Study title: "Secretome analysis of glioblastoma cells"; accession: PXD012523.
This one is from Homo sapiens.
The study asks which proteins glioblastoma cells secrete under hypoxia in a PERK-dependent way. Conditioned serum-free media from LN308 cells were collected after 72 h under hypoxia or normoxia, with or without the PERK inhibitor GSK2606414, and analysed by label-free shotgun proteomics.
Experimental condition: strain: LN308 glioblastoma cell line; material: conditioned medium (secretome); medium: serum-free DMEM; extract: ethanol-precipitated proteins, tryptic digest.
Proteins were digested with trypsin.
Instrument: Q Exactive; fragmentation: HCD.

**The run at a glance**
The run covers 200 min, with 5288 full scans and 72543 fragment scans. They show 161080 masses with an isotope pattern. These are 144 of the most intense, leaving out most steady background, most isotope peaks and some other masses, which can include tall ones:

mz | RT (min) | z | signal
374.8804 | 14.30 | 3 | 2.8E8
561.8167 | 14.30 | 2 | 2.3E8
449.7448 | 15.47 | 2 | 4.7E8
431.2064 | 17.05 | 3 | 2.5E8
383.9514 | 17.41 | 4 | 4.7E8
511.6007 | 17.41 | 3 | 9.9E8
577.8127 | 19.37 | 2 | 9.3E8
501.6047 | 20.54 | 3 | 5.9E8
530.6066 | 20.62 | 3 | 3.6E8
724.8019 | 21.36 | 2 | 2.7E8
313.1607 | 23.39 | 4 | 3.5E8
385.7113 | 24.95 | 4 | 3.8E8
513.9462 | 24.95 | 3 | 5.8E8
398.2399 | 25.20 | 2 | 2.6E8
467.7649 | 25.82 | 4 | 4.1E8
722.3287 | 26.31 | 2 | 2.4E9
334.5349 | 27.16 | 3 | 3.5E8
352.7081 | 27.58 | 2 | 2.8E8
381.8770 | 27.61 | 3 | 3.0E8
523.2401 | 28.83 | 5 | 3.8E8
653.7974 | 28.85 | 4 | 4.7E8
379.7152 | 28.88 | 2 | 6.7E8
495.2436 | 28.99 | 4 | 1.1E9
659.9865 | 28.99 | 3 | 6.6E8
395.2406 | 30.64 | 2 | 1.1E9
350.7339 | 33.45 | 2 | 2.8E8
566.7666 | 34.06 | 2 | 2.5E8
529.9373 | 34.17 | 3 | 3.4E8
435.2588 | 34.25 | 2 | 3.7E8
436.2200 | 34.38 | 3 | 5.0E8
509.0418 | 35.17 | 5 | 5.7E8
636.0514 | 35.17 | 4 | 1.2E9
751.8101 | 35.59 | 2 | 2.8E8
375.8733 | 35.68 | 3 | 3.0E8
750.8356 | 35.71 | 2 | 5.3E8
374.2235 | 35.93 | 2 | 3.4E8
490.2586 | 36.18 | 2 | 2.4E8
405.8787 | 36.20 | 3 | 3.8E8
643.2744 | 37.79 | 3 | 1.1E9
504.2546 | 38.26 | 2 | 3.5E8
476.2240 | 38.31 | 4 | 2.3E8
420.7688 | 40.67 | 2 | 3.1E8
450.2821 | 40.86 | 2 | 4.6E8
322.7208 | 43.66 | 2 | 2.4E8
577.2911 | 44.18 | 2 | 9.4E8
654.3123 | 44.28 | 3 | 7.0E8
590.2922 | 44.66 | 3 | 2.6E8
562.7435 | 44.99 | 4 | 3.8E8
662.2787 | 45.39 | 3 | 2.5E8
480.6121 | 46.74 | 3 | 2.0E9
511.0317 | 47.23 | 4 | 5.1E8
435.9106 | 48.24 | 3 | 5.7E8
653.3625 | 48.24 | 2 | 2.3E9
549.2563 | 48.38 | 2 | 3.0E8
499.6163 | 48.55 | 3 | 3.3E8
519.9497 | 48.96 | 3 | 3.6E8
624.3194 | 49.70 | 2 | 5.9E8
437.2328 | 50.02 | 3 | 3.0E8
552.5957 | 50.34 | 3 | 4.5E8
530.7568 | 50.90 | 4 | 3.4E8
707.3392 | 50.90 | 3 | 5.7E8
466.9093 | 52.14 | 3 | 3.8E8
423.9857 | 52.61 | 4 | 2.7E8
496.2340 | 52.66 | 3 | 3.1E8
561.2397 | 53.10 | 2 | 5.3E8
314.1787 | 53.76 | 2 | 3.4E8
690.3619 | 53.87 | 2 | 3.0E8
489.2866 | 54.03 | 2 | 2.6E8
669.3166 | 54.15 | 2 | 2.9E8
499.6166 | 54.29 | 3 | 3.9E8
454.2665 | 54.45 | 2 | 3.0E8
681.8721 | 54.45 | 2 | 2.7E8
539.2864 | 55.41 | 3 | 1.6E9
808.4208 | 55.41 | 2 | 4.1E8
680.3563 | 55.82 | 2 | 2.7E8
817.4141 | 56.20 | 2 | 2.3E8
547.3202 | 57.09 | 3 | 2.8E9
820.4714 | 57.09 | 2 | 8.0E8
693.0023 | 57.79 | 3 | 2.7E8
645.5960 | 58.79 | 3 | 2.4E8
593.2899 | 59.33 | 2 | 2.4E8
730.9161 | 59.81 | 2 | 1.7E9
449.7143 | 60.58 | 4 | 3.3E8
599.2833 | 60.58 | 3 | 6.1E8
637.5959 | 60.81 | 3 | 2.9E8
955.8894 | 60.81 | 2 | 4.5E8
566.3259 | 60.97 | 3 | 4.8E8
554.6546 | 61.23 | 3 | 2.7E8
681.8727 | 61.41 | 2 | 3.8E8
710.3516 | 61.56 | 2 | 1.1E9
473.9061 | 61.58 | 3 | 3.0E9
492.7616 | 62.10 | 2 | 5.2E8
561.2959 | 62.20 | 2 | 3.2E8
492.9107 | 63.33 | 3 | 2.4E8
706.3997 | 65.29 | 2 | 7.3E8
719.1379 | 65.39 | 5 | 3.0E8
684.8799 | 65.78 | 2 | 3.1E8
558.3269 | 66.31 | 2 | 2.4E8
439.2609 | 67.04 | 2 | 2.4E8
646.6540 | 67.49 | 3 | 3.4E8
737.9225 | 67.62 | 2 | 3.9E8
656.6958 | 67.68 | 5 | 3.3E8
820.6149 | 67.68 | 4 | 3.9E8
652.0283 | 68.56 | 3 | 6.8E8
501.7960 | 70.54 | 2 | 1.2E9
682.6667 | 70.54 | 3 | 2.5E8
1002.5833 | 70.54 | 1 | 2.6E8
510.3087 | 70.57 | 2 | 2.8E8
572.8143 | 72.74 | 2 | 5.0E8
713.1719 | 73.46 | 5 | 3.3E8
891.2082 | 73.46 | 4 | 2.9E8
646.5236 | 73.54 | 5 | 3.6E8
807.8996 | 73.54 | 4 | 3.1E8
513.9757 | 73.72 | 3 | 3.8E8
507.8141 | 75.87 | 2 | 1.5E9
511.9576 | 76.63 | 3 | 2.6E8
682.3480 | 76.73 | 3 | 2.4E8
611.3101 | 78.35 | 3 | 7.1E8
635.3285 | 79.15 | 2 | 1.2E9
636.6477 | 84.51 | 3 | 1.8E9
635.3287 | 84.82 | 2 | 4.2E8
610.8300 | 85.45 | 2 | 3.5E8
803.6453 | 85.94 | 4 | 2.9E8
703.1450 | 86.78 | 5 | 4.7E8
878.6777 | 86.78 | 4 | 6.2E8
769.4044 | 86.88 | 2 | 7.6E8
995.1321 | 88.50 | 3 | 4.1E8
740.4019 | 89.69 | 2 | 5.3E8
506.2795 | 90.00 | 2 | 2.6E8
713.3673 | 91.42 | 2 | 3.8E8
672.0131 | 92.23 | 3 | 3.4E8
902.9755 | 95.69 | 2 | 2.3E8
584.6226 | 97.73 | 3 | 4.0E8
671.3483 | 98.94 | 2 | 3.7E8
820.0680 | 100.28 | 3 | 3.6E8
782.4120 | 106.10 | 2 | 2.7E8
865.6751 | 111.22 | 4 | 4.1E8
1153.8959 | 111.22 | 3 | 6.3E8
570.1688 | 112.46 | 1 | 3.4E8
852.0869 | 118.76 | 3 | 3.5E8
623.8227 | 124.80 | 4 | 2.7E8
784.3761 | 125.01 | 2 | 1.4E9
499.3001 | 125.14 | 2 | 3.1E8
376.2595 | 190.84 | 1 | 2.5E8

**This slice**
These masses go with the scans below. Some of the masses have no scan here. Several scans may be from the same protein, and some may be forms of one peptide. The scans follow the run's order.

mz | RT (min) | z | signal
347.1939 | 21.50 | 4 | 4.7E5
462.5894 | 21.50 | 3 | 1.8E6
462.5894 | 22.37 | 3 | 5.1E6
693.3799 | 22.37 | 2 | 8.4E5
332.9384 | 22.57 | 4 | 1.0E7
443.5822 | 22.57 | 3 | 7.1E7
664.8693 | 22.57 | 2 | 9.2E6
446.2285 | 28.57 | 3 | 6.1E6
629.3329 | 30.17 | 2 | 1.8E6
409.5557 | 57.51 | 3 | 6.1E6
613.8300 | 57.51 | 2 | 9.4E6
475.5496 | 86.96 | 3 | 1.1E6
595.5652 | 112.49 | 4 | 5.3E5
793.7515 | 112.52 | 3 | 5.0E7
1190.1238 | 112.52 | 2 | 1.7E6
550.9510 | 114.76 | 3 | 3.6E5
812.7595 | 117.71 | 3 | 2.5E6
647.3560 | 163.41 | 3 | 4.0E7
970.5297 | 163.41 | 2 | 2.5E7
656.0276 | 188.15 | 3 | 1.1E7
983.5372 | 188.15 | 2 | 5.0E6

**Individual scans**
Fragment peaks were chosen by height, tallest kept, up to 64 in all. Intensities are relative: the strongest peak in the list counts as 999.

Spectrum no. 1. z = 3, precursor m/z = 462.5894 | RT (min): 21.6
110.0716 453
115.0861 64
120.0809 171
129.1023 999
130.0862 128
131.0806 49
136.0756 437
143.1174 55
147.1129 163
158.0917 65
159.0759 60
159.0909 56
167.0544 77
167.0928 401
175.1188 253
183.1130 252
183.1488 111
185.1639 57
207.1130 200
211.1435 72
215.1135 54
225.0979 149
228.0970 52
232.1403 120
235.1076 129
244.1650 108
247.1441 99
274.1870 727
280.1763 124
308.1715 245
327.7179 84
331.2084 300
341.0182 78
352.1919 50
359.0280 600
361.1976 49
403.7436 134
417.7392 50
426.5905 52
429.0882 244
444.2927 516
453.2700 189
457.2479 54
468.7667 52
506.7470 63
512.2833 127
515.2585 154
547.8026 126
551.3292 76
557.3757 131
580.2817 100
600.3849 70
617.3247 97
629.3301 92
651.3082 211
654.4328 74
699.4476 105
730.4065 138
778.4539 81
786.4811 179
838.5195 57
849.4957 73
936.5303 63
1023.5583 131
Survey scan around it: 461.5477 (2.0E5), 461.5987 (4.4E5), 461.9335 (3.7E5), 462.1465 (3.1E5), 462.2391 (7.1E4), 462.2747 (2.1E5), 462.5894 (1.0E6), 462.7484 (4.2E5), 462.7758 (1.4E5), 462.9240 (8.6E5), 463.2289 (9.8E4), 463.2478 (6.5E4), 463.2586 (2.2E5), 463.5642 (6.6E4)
Ranked matches:
  KYASSANLH[+57.0215]LPK [90%]
Interpreted peaks: 129.10 = y1-H2O, 110.07 = imm. H, 136.08 = imm. Y, 147.11 = y1, 515.26 = b9++, 1023.56 = y9, 130.09 = y1-NH3, 512.28 = y9++, 547.80 = y10++, 244.17 = y2, 629.33 = y11++, 778.45 = y6, 551.33 = y4, 849.50 = y7, 506.75 = b9-NH3++, 936.53 = y8, 468.77 = y8++

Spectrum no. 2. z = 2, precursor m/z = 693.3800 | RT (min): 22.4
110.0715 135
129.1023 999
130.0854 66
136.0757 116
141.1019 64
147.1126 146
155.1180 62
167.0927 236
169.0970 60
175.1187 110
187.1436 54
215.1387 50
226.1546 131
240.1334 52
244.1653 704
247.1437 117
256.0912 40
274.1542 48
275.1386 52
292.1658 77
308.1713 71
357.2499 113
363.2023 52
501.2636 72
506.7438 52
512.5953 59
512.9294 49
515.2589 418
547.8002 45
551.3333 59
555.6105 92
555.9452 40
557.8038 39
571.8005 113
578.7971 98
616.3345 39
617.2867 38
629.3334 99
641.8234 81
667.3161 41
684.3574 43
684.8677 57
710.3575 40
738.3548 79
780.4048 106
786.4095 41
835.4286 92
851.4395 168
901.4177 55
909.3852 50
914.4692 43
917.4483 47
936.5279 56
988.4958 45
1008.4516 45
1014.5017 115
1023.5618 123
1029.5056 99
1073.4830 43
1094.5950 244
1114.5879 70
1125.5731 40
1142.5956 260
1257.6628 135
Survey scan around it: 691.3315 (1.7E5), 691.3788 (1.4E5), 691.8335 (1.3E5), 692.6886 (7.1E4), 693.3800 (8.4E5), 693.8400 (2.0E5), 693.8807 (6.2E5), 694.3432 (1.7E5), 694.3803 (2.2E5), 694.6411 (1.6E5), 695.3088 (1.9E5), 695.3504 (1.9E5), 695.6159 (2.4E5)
Same neutral mass as scan 1, at another charge. The peaks in common include scan 1's b9++, y1, y2, y4, y8, y9, y10++ and y11++.
Ranked matches:
  KYASSANLH[+57.0215]LPK [90%]
Interpreted peaks: 129.10 = y1-H2O, 244.17 = y2, 515.26 = b9++, 1142.60 = b10, 1094.60 = y10, 147.11 = y1, 110.07 = imm. H, 1257.66 = y11, 226.15 = y2-H2O, 1023.56 = y9, 136.08 = imm. Y, 571.80 = b10++, 357.25 = y3, 629.33 = y11++, 1029.51 = b9, 835.43 = b8, 292.17 = b2, 308.17 = internal LH[+57.0215], 130.09 = y1-NH3, 551.33 = y4, 684.87 = prec-NH3++, 936.53 = y8, 506.74 = b9-NH3++, 275.14 = b2-NH3, 363.20 = b3, 274.15 = b2-H2O, 547.80 = y10++, 1125.57 = b10-NH3

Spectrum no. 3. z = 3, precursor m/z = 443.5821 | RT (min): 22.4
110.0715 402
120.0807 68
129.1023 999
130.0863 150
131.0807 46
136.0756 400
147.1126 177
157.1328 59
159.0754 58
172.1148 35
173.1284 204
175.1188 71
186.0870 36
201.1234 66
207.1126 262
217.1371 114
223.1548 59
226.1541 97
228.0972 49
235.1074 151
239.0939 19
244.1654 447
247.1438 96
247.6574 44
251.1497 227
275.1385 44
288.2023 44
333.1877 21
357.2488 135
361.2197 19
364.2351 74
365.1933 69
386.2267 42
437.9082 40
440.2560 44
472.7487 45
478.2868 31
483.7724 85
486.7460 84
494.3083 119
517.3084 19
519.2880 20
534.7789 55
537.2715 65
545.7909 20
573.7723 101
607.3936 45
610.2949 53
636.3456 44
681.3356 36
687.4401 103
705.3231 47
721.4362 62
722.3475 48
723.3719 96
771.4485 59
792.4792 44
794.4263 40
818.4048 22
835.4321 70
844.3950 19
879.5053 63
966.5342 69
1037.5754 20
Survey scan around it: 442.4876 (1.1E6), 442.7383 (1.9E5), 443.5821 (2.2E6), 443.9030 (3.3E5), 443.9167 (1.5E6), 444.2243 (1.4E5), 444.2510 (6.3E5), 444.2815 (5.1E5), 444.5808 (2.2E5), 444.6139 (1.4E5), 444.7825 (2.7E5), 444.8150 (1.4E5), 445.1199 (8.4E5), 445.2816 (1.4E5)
Relative to scan 2, this peptide measures about 57.02 Da lighter. The peaks in common include that scan's b8, y1, y2 and y3. Shifted by that mass, divided by the ion's charge: that scan's b9++ to 486.75, y4 to 494.31, y8 to 879.51, y9 to 966.53, y10 to 1037.58.
Ranked matches:
  KYASSANLHLPK [99%]
Interpreted peaks: 129.10 = y1-H2O, 244.17 = y2, 110.07 = imm. H, 136.08 = imm. Y, 207.11 = internal YA-CO, 251.15 = internal LH, 147.11 = y1, 235.11 = internal YA, 130.09 = y1-NH3, 357.25 = y3, 494.31 = y4, 226.15 = y2-H2O, 483.77 = y9++, 486.75 = b9++, 364.24 = internal LHL, 835.43 = b8, 365.19 = internal NLH, 966.53 = y9, 537.27 = b5, 879.51 = y8, 721.44 = y6, 223.15 = internal LH-CO, 159.08 = internal AS, 534.78 = b10-NH3++, 722.35 = b7, 705.32 = b7-NH3, 131.08 = internal AS-CO, 607.39 = y5, 247.66 = y4++, 792.48 = y7, 275.14 = b2-NH3, 440.26 = y8++, 437.91 = prec-NH3+++, 186.09 = internal AN, 818.40 = b8-NH3, 519.29 = y10++, 1037.58 = y10, 361.22 = y6++

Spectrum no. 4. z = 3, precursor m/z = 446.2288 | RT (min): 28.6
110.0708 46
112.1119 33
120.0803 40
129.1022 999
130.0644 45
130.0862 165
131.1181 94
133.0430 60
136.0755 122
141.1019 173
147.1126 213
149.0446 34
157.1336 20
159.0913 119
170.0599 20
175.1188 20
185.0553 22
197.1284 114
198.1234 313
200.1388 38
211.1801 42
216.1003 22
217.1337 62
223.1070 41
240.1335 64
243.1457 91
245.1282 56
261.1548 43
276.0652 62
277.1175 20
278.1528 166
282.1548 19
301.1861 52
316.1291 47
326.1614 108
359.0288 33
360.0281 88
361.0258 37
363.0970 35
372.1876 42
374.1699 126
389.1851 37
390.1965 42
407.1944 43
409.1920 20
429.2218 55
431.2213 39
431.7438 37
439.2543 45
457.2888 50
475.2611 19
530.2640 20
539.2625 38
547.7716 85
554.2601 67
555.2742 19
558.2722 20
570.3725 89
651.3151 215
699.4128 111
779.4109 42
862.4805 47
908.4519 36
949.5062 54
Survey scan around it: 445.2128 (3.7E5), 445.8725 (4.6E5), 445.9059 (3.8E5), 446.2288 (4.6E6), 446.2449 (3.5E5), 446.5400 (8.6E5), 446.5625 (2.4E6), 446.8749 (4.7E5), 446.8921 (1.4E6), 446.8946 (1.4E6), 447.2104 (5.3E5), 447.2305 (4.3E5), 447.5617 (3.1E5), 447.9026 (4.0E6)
Ranked matches:
  [+57.0215]-GKWEKPFEMK [65%]
  GK[+57.0215]WEKPFEMK [10%]
The peaks do not settle the modification site.
Interpreted peaks, taking the likeliest candidate: 129.10 = y1-H2O, 651.32 = y5, 147.11 = y1, 278.15 = y2, 130.09 = y1-NH3, 374.17 = internal PFE, 159.09 = imm. W, 326.16 = y5++, 243.15 = b2, 547.77 = y8++, 554.26 = y4, 429.22 = b3, 407.19 = y3, 779.41 = y6, 120.08 = imm. F, 389.19 = y3-H2O, 908.45 = y7, 530.26 = b8++

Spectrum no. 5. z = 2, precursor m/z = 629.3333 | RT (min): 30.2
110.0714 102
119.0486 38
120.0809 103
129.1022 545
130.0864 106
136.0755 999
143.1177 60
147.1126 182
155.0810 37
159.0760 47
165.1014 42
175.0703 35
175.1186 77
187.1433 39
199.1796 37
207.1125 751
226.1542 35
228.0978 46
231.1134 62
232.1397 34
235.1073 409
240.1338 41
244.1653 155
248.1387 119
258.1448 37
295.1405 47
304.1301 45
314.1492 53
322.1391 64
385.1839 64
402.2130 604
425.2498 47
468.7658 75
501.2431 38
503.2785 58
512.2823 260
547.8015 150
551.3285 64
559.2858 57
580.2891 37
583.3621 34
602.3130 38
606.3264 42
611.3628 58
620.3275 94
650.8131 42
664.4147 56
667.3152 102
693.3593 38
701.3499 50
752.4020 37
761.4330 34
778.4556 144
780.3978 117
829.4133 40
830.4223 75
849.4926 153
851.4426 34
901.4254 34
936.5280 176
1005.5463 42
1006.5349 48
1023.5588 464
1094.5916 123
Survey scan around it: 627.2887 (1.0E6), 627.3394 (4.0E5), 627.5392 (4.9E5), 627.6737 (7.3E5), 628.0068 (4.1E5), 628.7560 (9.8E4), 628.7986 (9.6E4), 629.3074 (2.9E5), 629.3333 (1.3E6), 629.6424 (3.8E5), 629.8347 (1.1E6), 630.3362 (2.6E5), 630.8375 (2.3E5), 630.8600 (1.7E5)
Against scan 2, the neutral mass is about 128.09 Da lighter. Recurring here: that scan's y1, y2, y4, y8, y9, y10 and y10++. Shifted by that mass: scan 2's b3 to 235.11 (b2 here).
Ranked matches:
  YASSANLH[+57.0215]LPK [75%]
Interpreted peaks: 136.08 = imm. Y, 207.11 = a2, 129.10 = y1-H2O, 1023.56 = y9, 235.11 = b2, 512.28 = y9++, 147.11 = y1, 936.53 = y8, 244.17 = y2, 849.49 = y7, 547.80 = y10++, 778.46 = y6, 1094.59 = y10, 130.09 = y1-NH3, 110.07 = imm. H, 620.33 = prec-H2O++, 468.77 = y8++, 551.33 = y4, 322.14 = b3, 503.28 = y9-H2O++, 664.41 = y5, 1006.53 = y9-NH3, 159.08 = internal AS, 425.25 = y7++, 304.13 = b3-H2O, 1005.55 = y9-H2O, 175.07 = internal SS, 226.15 = y2-H2O, 761.43 = y6-NH3

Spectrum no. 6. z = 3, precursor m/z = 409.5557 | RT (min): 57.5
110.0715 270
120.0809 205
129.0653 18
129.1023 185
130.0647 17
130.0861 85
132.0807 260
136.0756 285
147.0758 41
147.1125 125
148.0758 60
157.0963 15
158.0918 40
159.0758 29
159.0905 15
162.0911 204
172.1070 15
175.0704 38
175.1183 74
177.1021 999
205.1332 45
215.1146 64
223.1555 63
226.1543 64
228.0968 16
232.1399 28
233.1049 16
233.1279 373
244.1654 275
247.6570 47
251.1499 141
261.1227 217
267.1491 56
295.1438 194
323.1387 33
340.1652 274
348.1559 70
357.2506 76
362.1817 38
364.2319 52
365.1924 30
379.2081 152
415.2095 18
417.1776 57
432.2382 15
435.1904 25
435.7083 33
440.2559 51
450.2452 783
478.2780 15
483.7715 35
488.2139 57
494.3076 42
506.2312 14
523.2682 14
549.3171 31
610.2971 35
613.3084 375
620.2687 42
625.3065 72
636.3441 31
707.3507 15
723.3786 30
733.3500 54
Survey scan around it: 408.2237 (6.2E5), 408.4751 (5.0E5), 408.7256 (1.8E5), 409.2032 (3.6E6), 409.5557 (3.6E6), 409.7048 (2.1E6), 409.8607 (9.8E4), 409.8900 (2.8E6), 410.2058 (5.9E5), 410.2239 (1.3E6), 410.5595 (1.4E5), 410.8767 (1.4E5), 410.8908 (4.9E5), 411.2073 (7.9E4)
Compared with scan 3, this peptide measures about 102.08 Da lighter. Recurring here: scan 3's y1, y2, y3, y4, y4++, y8++ and y9++. Shifted by that mass, divided by the ion's charge: that scan's b5 to 435.19 (b4 here), b7 to 620.27 (b6 here), b8 to 733.35 (b7 here), b9++ to 435.71 (b8++ here).
Ranked matches:
  [+26.0157]-YASSANLHLPK [90%]
Interpreted peaks: 233.13 = a2, 136.08 = imm. Y, 244.17 = y2, 110.07 = imm. H, 261.12 = b2, 162.09 = a1, 129.10 = y1-H2O, 147.11 = y1, 130.09 = y1-NH3, 357.25 = y3, 348.16 = b3, 226.15 = y2-H2O, 488.21 = b5-H2O, 417.18 = b4-H2O, 733.35 = b7, 364.23 = internal LHL, 440.26 = y8++, 247.66 = y4++, 494.31 = y4, 620.27 = b6, 483.77 = y9++, 435.71 = b8++, 365.19 = internal NLH, 435.19 = b4, 478.28 = internal NLHL

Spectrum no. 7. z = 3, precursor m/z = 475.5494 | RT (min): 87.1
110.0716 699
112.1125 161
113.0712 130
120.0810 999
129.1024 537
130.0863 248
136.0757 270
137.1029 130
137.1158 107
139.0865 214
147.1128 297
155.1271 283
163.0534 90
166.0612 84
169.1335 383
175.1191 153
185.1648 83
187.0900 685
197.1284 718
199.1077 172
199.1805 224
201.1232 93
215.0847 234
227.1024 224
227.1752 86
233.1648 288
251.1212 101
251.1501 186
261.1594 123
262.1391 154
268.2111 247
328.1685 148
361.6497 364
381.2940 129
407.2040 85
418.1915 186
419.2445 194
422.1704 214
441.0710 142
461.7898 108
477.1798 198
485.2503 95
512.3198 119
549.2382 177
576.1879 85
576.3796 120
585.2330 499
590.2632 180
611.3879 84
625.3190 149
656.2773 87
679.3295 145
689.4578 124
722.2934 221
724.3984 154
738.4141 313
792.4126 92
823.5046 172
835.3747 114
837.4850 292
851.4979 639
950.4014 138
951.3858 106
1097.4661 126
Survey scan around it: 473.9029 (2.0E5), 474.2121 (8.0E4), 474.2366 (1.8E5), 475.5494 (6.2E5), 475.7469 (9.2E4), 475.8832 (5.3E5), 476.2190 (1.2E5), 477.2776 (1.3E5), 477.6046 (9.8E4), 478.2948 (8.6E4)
Ranked matches:
  [+26.0157]-LGMFDLHYC[+57.0215]DK [80%]
Interpreted peaks: 120.08 = imm. F, 197.13 = b2, 110.07 = imm. H, 129.10 = y1-H2O, 585.23 = y4, 169.13 = a2, 361.65 = y5++, 147.11 = y1, 136.08 = imm. Y, 130.09 = y1-NH3, 722.29 = y5, 422.17 = y3, 418.19 = y6++, 251.15 = internal LH, 590.26 = b5, 549.24 = y8++, 112.11 = a1, 262.14 = y2, 328.17 = b3, 950.40 = y7, 1097.47 = y8, 835.37 = y6, 576.19 = internal HYC[+57.0215]D

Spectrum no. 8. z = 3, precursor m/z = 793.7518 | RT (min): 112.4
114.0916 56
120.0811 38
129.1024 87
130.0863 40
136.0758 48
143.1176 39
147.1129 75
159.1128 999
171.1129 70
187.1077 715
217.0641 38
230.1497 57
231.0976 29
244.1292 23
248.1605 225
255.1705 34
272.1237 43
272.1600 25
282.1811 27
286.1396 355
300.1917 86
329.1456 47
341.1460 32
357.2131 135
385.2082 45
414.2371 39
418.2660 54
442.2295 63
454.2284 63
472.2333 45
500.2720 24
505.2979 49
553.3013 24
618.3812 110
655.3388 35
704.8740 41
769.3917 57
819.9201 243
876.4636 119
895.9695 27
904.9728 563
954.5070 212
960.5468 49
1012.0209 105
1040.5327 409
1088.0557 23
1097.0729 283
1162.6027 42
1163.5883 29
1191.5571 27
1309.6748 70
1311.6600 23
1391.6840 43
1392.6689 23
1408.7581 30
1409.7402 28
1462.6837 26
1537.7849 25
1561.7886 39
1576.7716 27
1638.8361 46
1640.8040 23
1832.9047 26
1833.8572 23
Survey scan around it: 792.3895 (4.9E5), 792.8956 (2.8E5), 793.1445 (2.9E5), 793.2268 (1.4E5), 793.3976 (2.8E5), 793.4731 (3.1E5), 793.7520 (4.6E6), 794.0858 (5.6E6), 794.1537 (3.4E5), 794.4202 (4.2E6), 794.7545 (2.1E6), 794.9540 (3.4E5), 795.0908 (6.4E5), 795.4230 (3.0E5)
Ranked matches:
  SVLGDVGITEVFSDRADLSGITK [99%]
Interpreted peaks: 159.11 = a2, 187.11 = b2, 904.97 = y17++, 1040.53 = y20++, 286.14 = internal LGD, 1097.07 = y21++, 819.92 = y15++, 248.16 = y2, 954.51 = y18++, 357.21 = b4, 876.46 = y16++, 618.38 = y6, 1012.02 = y19++, 129.10 = y1-H2O, 300.19 = b3, 147.11 = y1, 171.11 = internal LG, 1309.67 = y12, 454.23 = b5-H2O, 769.39 = y14++, 230.15 = y2-H2O, 418.27 = y4, 505.30 = y5, 960.55 = y9, 329.15 = internal GDVG, 1638.84 = y15, 385.21 = internal VLGD, 272.12 = internal GDV, 1162.60 = y11, 704.87 = y13++, 130.09 = y1-NH3, 143.12 = internal LG-CO, 120.08 = imm. F, 655.34 = y12++, 231.10 = internal TE, 282.18 = b3-H2O, 895.97 = y17-H2O++, 1537.78 = y14, 272.16 = internal GIT, 553.30 = b6-H2O

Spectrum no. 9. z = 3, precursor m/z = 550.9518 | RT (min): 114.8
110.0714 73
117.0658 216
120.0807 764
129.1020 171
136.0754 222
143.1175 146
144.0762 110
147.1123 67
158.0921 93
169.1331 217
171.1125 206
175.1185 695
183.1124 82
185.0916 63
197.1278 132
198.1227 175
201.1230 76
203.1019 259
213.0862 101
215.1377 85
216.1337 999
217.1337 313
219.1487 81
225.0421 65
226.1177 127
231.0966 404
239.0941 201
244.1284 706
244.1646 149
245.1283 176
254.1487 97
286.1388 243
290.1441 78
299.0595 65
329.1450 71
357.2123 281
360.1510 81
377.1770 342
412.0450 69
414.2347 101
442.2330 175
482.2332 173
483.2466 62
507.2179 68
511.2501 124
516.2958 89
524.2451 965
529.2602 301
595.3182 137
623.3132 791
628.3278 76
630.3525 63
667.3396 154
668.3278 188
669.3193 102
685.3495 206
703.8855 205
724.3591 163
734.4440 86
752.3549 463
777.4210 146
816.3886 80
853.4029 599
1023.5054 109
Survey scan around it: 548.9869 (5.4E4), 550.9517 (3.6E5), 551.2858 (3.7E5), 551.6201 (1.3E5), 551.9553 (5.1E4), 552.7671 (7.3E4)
Ranked matches:
  [+57.0215]-SVLGDVGITEVFSDR [75%]
Interpreted peaks: 216.13 = a2, 524.25 = y4, 623.31 = y5, 120.08 = imm. F, 244.13 = b2, 175.12 = y1, 853.40 = y7, 752.35 = y6, 231.10 = internal TE, 377.18 = y3, 529.26 = b5, 357.21 = b3, 203.10 = internal TE-CO, 286.14 = internal LGD, 117.07 = a1, 685.35 = b7, 171.11 = internal LG, 667.34 = b7-H2O, 143.12 = internal LG-CO, 197.13 = internal IT-H2O, 226.12 = b2-H2O, 511.25 = b5-H2O, 1023.51 = y9, 414.23 = b4, 213.09 = internal TE-H2O, 158.09 = y1-NH3, 215.14 = internal IT, 360.15 = y3-NH3, 290.14 = y2, 628.33 = b6, 329.15 = internal GDVG, 507.22 = y4-NH3

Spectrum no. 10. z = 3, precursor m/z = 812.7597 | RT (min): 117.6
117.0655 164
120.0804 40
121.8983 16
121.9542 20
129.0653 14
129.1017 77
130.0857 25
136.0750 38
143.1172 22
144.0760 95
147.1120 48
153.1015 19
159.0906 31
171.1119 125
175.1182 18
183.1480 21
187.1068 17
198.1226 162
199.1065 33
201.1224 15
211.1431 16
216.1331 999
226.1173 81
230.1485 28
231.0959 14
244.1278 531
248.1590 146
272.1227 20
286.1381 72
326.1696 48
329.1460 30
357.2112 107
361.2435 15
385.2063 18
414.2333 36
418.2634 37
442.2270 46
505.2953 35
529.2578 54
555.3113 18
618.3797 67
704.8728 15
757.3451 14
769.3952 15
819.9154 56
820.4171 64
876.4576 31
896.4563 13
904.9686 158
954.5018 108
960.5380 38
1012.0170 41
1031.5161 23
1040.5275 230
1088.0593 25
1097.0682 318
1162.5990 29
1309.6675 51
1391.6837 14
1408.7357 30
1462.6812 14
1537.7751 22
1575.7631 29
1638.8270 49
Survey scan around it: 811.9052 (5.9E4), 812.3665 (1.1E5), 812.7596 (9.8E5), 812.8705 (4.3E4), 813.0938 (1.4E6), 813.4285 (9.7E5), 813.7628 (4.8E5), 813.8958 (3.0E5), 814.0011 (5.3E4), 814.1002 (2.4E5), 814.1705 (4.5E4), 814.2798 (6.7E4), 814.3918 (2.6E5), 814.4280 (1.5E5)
Against scan 8, the neutral mass is about 57.02 Da heavier. The peaks in common include that scan's y15, y15++, y16++, y17++, y18++, y19++, y20++ and y21++. Shifted by that mass: that scan's b2 to 244.13, b3 to 357.21, b4 to 414.23.
Ranked matches:
  [+57.0215]-SVLGDVGITEVFSDRADLSGITK [70%]
Interpreted peaks: 216.13 = a2, 244.13 = b2, 1097.07 = y21++, 1040.53 = y20++, 117.07 = a1, 904.97 = y17++, 248.16 = y2, 171.11 = internal LG, 954.50 = y18++, 357.21 = b3, 226.12 = b2-H2O, 129.10 = y1-H2O, 286.14 = internal LGD, 618.38 = y6, 820.42 = y15++ 13C, 819.92 = y15++, 529.26 = b5, 1309.67 = y12, 1638.83 = y15, 147.11 = y1, 1012.02 = y19++, 120.08 = imm. F, 960.54 = y9, 418.26 = y4, 414.23 = b4, 505.30 = y5, 876.46 = y16++, 1408.74 = y13, 329.15 = internal GDVG, 1162.60 = y11, 230.15 = y2-H2O, 1088.06 = y21-H2O++, 130.09 = y1-NH3, 1031.52 = y20-H2O++, 143.12 = internal LG-CO, 1537.78 = y14, 272.12 = internal GDV, 385.21 = internal VLGD, 361.24 = y3, 704.87 = y13++, 201.12 = y4-NH3++, 769.40 = y14++, 231.10 = internal TE, 896.46 = y17-NH3++

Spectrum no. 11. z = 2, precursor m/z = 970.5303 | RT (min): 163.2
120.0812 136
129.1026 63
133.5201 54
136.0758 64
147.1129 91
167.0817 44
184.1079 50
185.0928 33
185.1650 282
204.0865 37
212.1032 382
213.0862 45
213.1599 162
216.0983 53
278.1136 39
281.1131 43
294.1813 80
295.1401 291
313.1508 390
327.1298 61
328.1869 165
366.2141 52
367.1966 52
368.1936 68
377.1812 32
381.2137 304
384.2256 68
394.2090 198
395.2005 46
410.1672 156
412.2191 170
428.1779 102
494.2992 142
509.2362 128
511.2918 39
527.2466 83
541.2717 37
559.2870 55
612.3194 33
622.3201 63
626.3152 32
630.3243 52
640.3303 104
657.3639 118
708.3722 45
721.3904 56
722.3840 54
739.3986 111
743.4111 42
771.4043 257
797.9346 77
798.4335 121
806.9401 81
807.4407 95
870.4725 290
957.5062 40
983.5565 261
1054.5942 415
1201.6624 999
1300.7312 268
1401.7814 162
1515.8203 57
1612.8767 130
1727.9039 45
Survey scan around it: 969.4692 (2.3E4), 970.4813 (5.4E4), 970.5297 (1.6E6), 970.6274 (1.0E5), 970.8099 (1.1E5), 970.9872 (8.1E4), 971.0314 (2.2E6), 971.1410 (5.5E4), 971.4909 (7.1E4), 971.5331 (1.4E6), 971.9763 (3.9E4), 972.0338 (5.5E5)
Ranked matches:
  VLDPNTVFALVNYISFK [99%]
Interpreted peaks: 1201.66 = y10, 1054.59 = y9, 313.15 = internal PNT, 212.10 = internal PN, 381.21 = y3, 295.14 = internal PNT-H2O, 870.47 = y7, 185.17 = a2, 1300.73 = y11, 983.56 = y8, 771.40 = y6, 412.22 = internal PNTV, 328.19 = b3, 213.16 = b2, 1401.78 = y12, 494.30 = y4, 120.08 = imm. F, 1612.88 = y14, 798.43 = y14-NH3++, 657.36 = y5, 739.40 = b7, 640.33 = b6, 428.18 = internal DPNT, 807.44 = y14++ 13C, 147.11 = y1, 806.94 = y14++, 294.18 = y2, 797.93 = y14-H2O++, 136.08 = imm. Y, 622.32 = b6-H2O, 129.10 = y1-H2O, 327.13 = internal DPN, 1515.82 = y13, 721.39 = b7-H2O, 559.29 = internal PNTVF, 216.10 = internal NT, 630.32 = internal PNTVFA, 184.11 = internal PN-CO, 213.09 = internal DP, 1727.90 = y15, 957.51 = b9, 278.11 = internal NY, 185.09 = internal DP-CO, 377.18 = internal VNY

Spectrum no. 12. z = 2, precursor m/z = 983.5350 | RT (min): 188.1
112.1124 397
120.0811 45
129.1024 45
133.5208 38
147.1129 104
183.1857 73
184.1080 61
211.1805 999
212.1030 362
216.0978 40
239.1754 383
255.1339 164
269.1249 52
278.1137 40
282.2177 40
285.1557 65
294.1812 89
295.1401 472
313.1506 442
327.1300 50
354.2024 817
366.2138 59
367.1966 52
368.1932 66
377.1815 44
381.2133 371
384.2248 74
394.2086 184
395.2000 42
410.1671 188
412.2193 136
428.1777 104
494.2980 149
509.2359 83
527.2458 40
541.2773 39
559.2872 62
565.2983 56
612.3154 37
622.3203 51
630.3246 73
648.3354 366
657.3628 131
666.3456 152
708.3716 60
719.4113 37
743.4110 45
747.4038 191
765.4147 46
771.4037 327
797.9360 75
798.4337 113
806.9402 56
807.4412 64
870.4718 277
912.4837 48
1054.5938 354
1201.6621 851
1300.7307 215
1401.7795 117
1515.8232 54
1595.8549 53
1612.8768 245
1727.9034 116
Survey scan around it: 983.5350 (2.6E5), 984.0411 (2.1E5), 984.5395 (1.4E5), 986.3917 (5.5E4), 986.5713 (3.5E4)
Against scan 11, this peptide measures about 26.01 Da heavier. Recurring here: that scan's y9, y10, y11, y12, y13, y14, y14++ and y15. Moved by the same mass: that scan's b2 to 239.18, b3 to 354.20, b6 to 666.35, b7 to 765.41.
Ranked matches:
  [+26.0157]-VLDPNTVFALVNYISFK [85%]
Interpreted peaks: 211.18 = a2, 1201.66 = y10, 354.20 = b3, 295.14 = internal PNT-H2O, 313.15 = internal PNT, 239.18 = b2, 381.21 = y3, 648.34 = b6-H2O, 212.10 = internal PN, 1054.59 = y9, 771.40 = y6, 870.47 = y7, 1612.88 = y14, 1300.73 = y11, 747.40 = b7-H2O, 666.35 = b6, 494.30 = y4, 412.22 = internal PNTV, 657.36 = y5, 1401.78 = y12, 1727.90 = y15, 798.43 = y14-NH3++, 147.11 = y1, 428.18 = internal DPNT, 294.18 = y2, 797.94 = y14-H2O++, 630.32 = internal PNTVFA, 807.44 = y14++ 13C, 559.29 = internal PNTVF, 184.11 = internal PN-CO, 806.94 = y14++, 565.30 = b5, 1515.82 = y13, 1595.85 = y14-NH3, 327.13 = internal DPN, 912.48 = b8, 765.41 = b7, 120.08 = imm. F, 129.10 = y1-H2O, 377.18 = internal VNY, 216.10 = internal NT, 278.11 = internal NY

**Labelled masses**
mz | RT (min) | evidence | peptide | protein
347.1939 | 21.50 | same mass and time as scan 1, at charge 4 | KYASSANLH[+57.0215]LPK | SERPINA1 of Bos taurus, a contaminant
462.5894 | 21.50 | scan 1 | KYASSANLH[+57.0215]LPK | SERPINA1 of Bos taurus, a contaminant
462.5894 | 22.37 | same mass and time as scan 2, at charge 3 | KYASSANLH[+57.0215]LPK | SERPINA1 of Bos taurus, a contaminant
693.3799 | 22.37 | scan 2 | KYASSANLH[+57.0215]LPK | SERPINA1 of Bos taurus, a contaminant
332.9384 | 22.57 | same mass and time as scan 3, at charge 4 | KYASSANLHLPK | SERPINA1 of Bos taurus, a contaminant
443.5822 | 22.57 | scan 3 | KYASSANLHLPK | SERPINA1 of Bos taurus, a contaminant
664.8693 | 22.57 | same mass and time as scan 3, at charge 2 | KYASSANLHLPK | SERPINA1 of Bos taurus, a contaminant
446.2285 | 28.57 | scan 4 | [+57.0215]-GKWEKPFEMK (uncertain) | SERPINA1 of Bos taurus, a contaminant, if the peptide is right
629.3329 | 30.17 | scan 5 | YASSANLH[+57.0215]LPK (uncertain) | SERPINA1 of Bos taurus, a contaminant, if the peptide is right
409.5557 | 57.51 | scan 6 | [+26.0157]-YASSANLHLPK | SERPINA1 of Bos taurus, a contaminant
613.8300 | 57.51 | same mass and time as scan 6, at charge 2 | [+26.0157]-YASSANLHLPK | SERPINA1 of Bos taurus, a contaminant
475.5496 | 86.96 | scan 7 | [+26.0157]-LGMFDLHYC[+57.0215]DK (uncertain) | SERPINA1 of Bos taurus, a contaminant, if the peptide is right
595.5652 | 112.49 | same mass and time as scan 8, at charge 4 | SVLGDVGITEVFSDRADLSGITK | SERPINA1 of Bos taurus, a contaminant
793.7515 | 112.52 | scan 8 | SVLGDVGITEVFSDRADLSGITK | SERPINA1 of Bos taurus, a contaminant
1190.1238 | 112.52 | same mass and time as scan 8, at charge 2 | SVLGDVGITEVFSDRADLSGITK | SERPINA1 of Bos taurus, a contaminant
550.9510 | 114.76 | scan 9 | [+57.0215]-SVLGDVGITEVFSDR (uncertain) | SERPINA1 of Bos taurus, a contaminant, if the peptide is right
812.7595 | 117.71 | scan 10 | [+57.0215]-SVLGDVGITEVFSDRADLSGITK (uncertain) | SERPINA1 of Bos taurus, a contaminant, if the peptide is right
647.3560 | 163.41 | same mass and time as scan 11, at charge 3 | VLDPNTVFALVNYISFK | SERPINA1 of Bos taurus, a contaminant
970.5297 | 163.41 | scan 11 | VLDPNTVFALVNYISFK | SERPINA1 of Bos taurus, a contaminant
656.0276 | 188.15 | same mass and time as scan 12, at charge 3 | [+26.0157]-VLDPNTVFALVNYISFK | SERPINA1 of Bos taurus, a contaminant
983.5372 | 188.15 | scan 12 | [+26.0157]-VLDPNTVFALVNYISFK | SERPINA1 of Bos taurus, a contaminant

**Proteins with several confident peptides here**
- Scans 1, 2, 3, 6, 8, 11 and 12: 4 peptides of Alpha-1-antiproteinase (SERPINA1, P34955, Bos taurus), a common contaminant. These scans cover residues 197-213, 301-312 and 323-345 of its 416 residues. Scans 4, 5, 7, 9 and 10 may belong here too.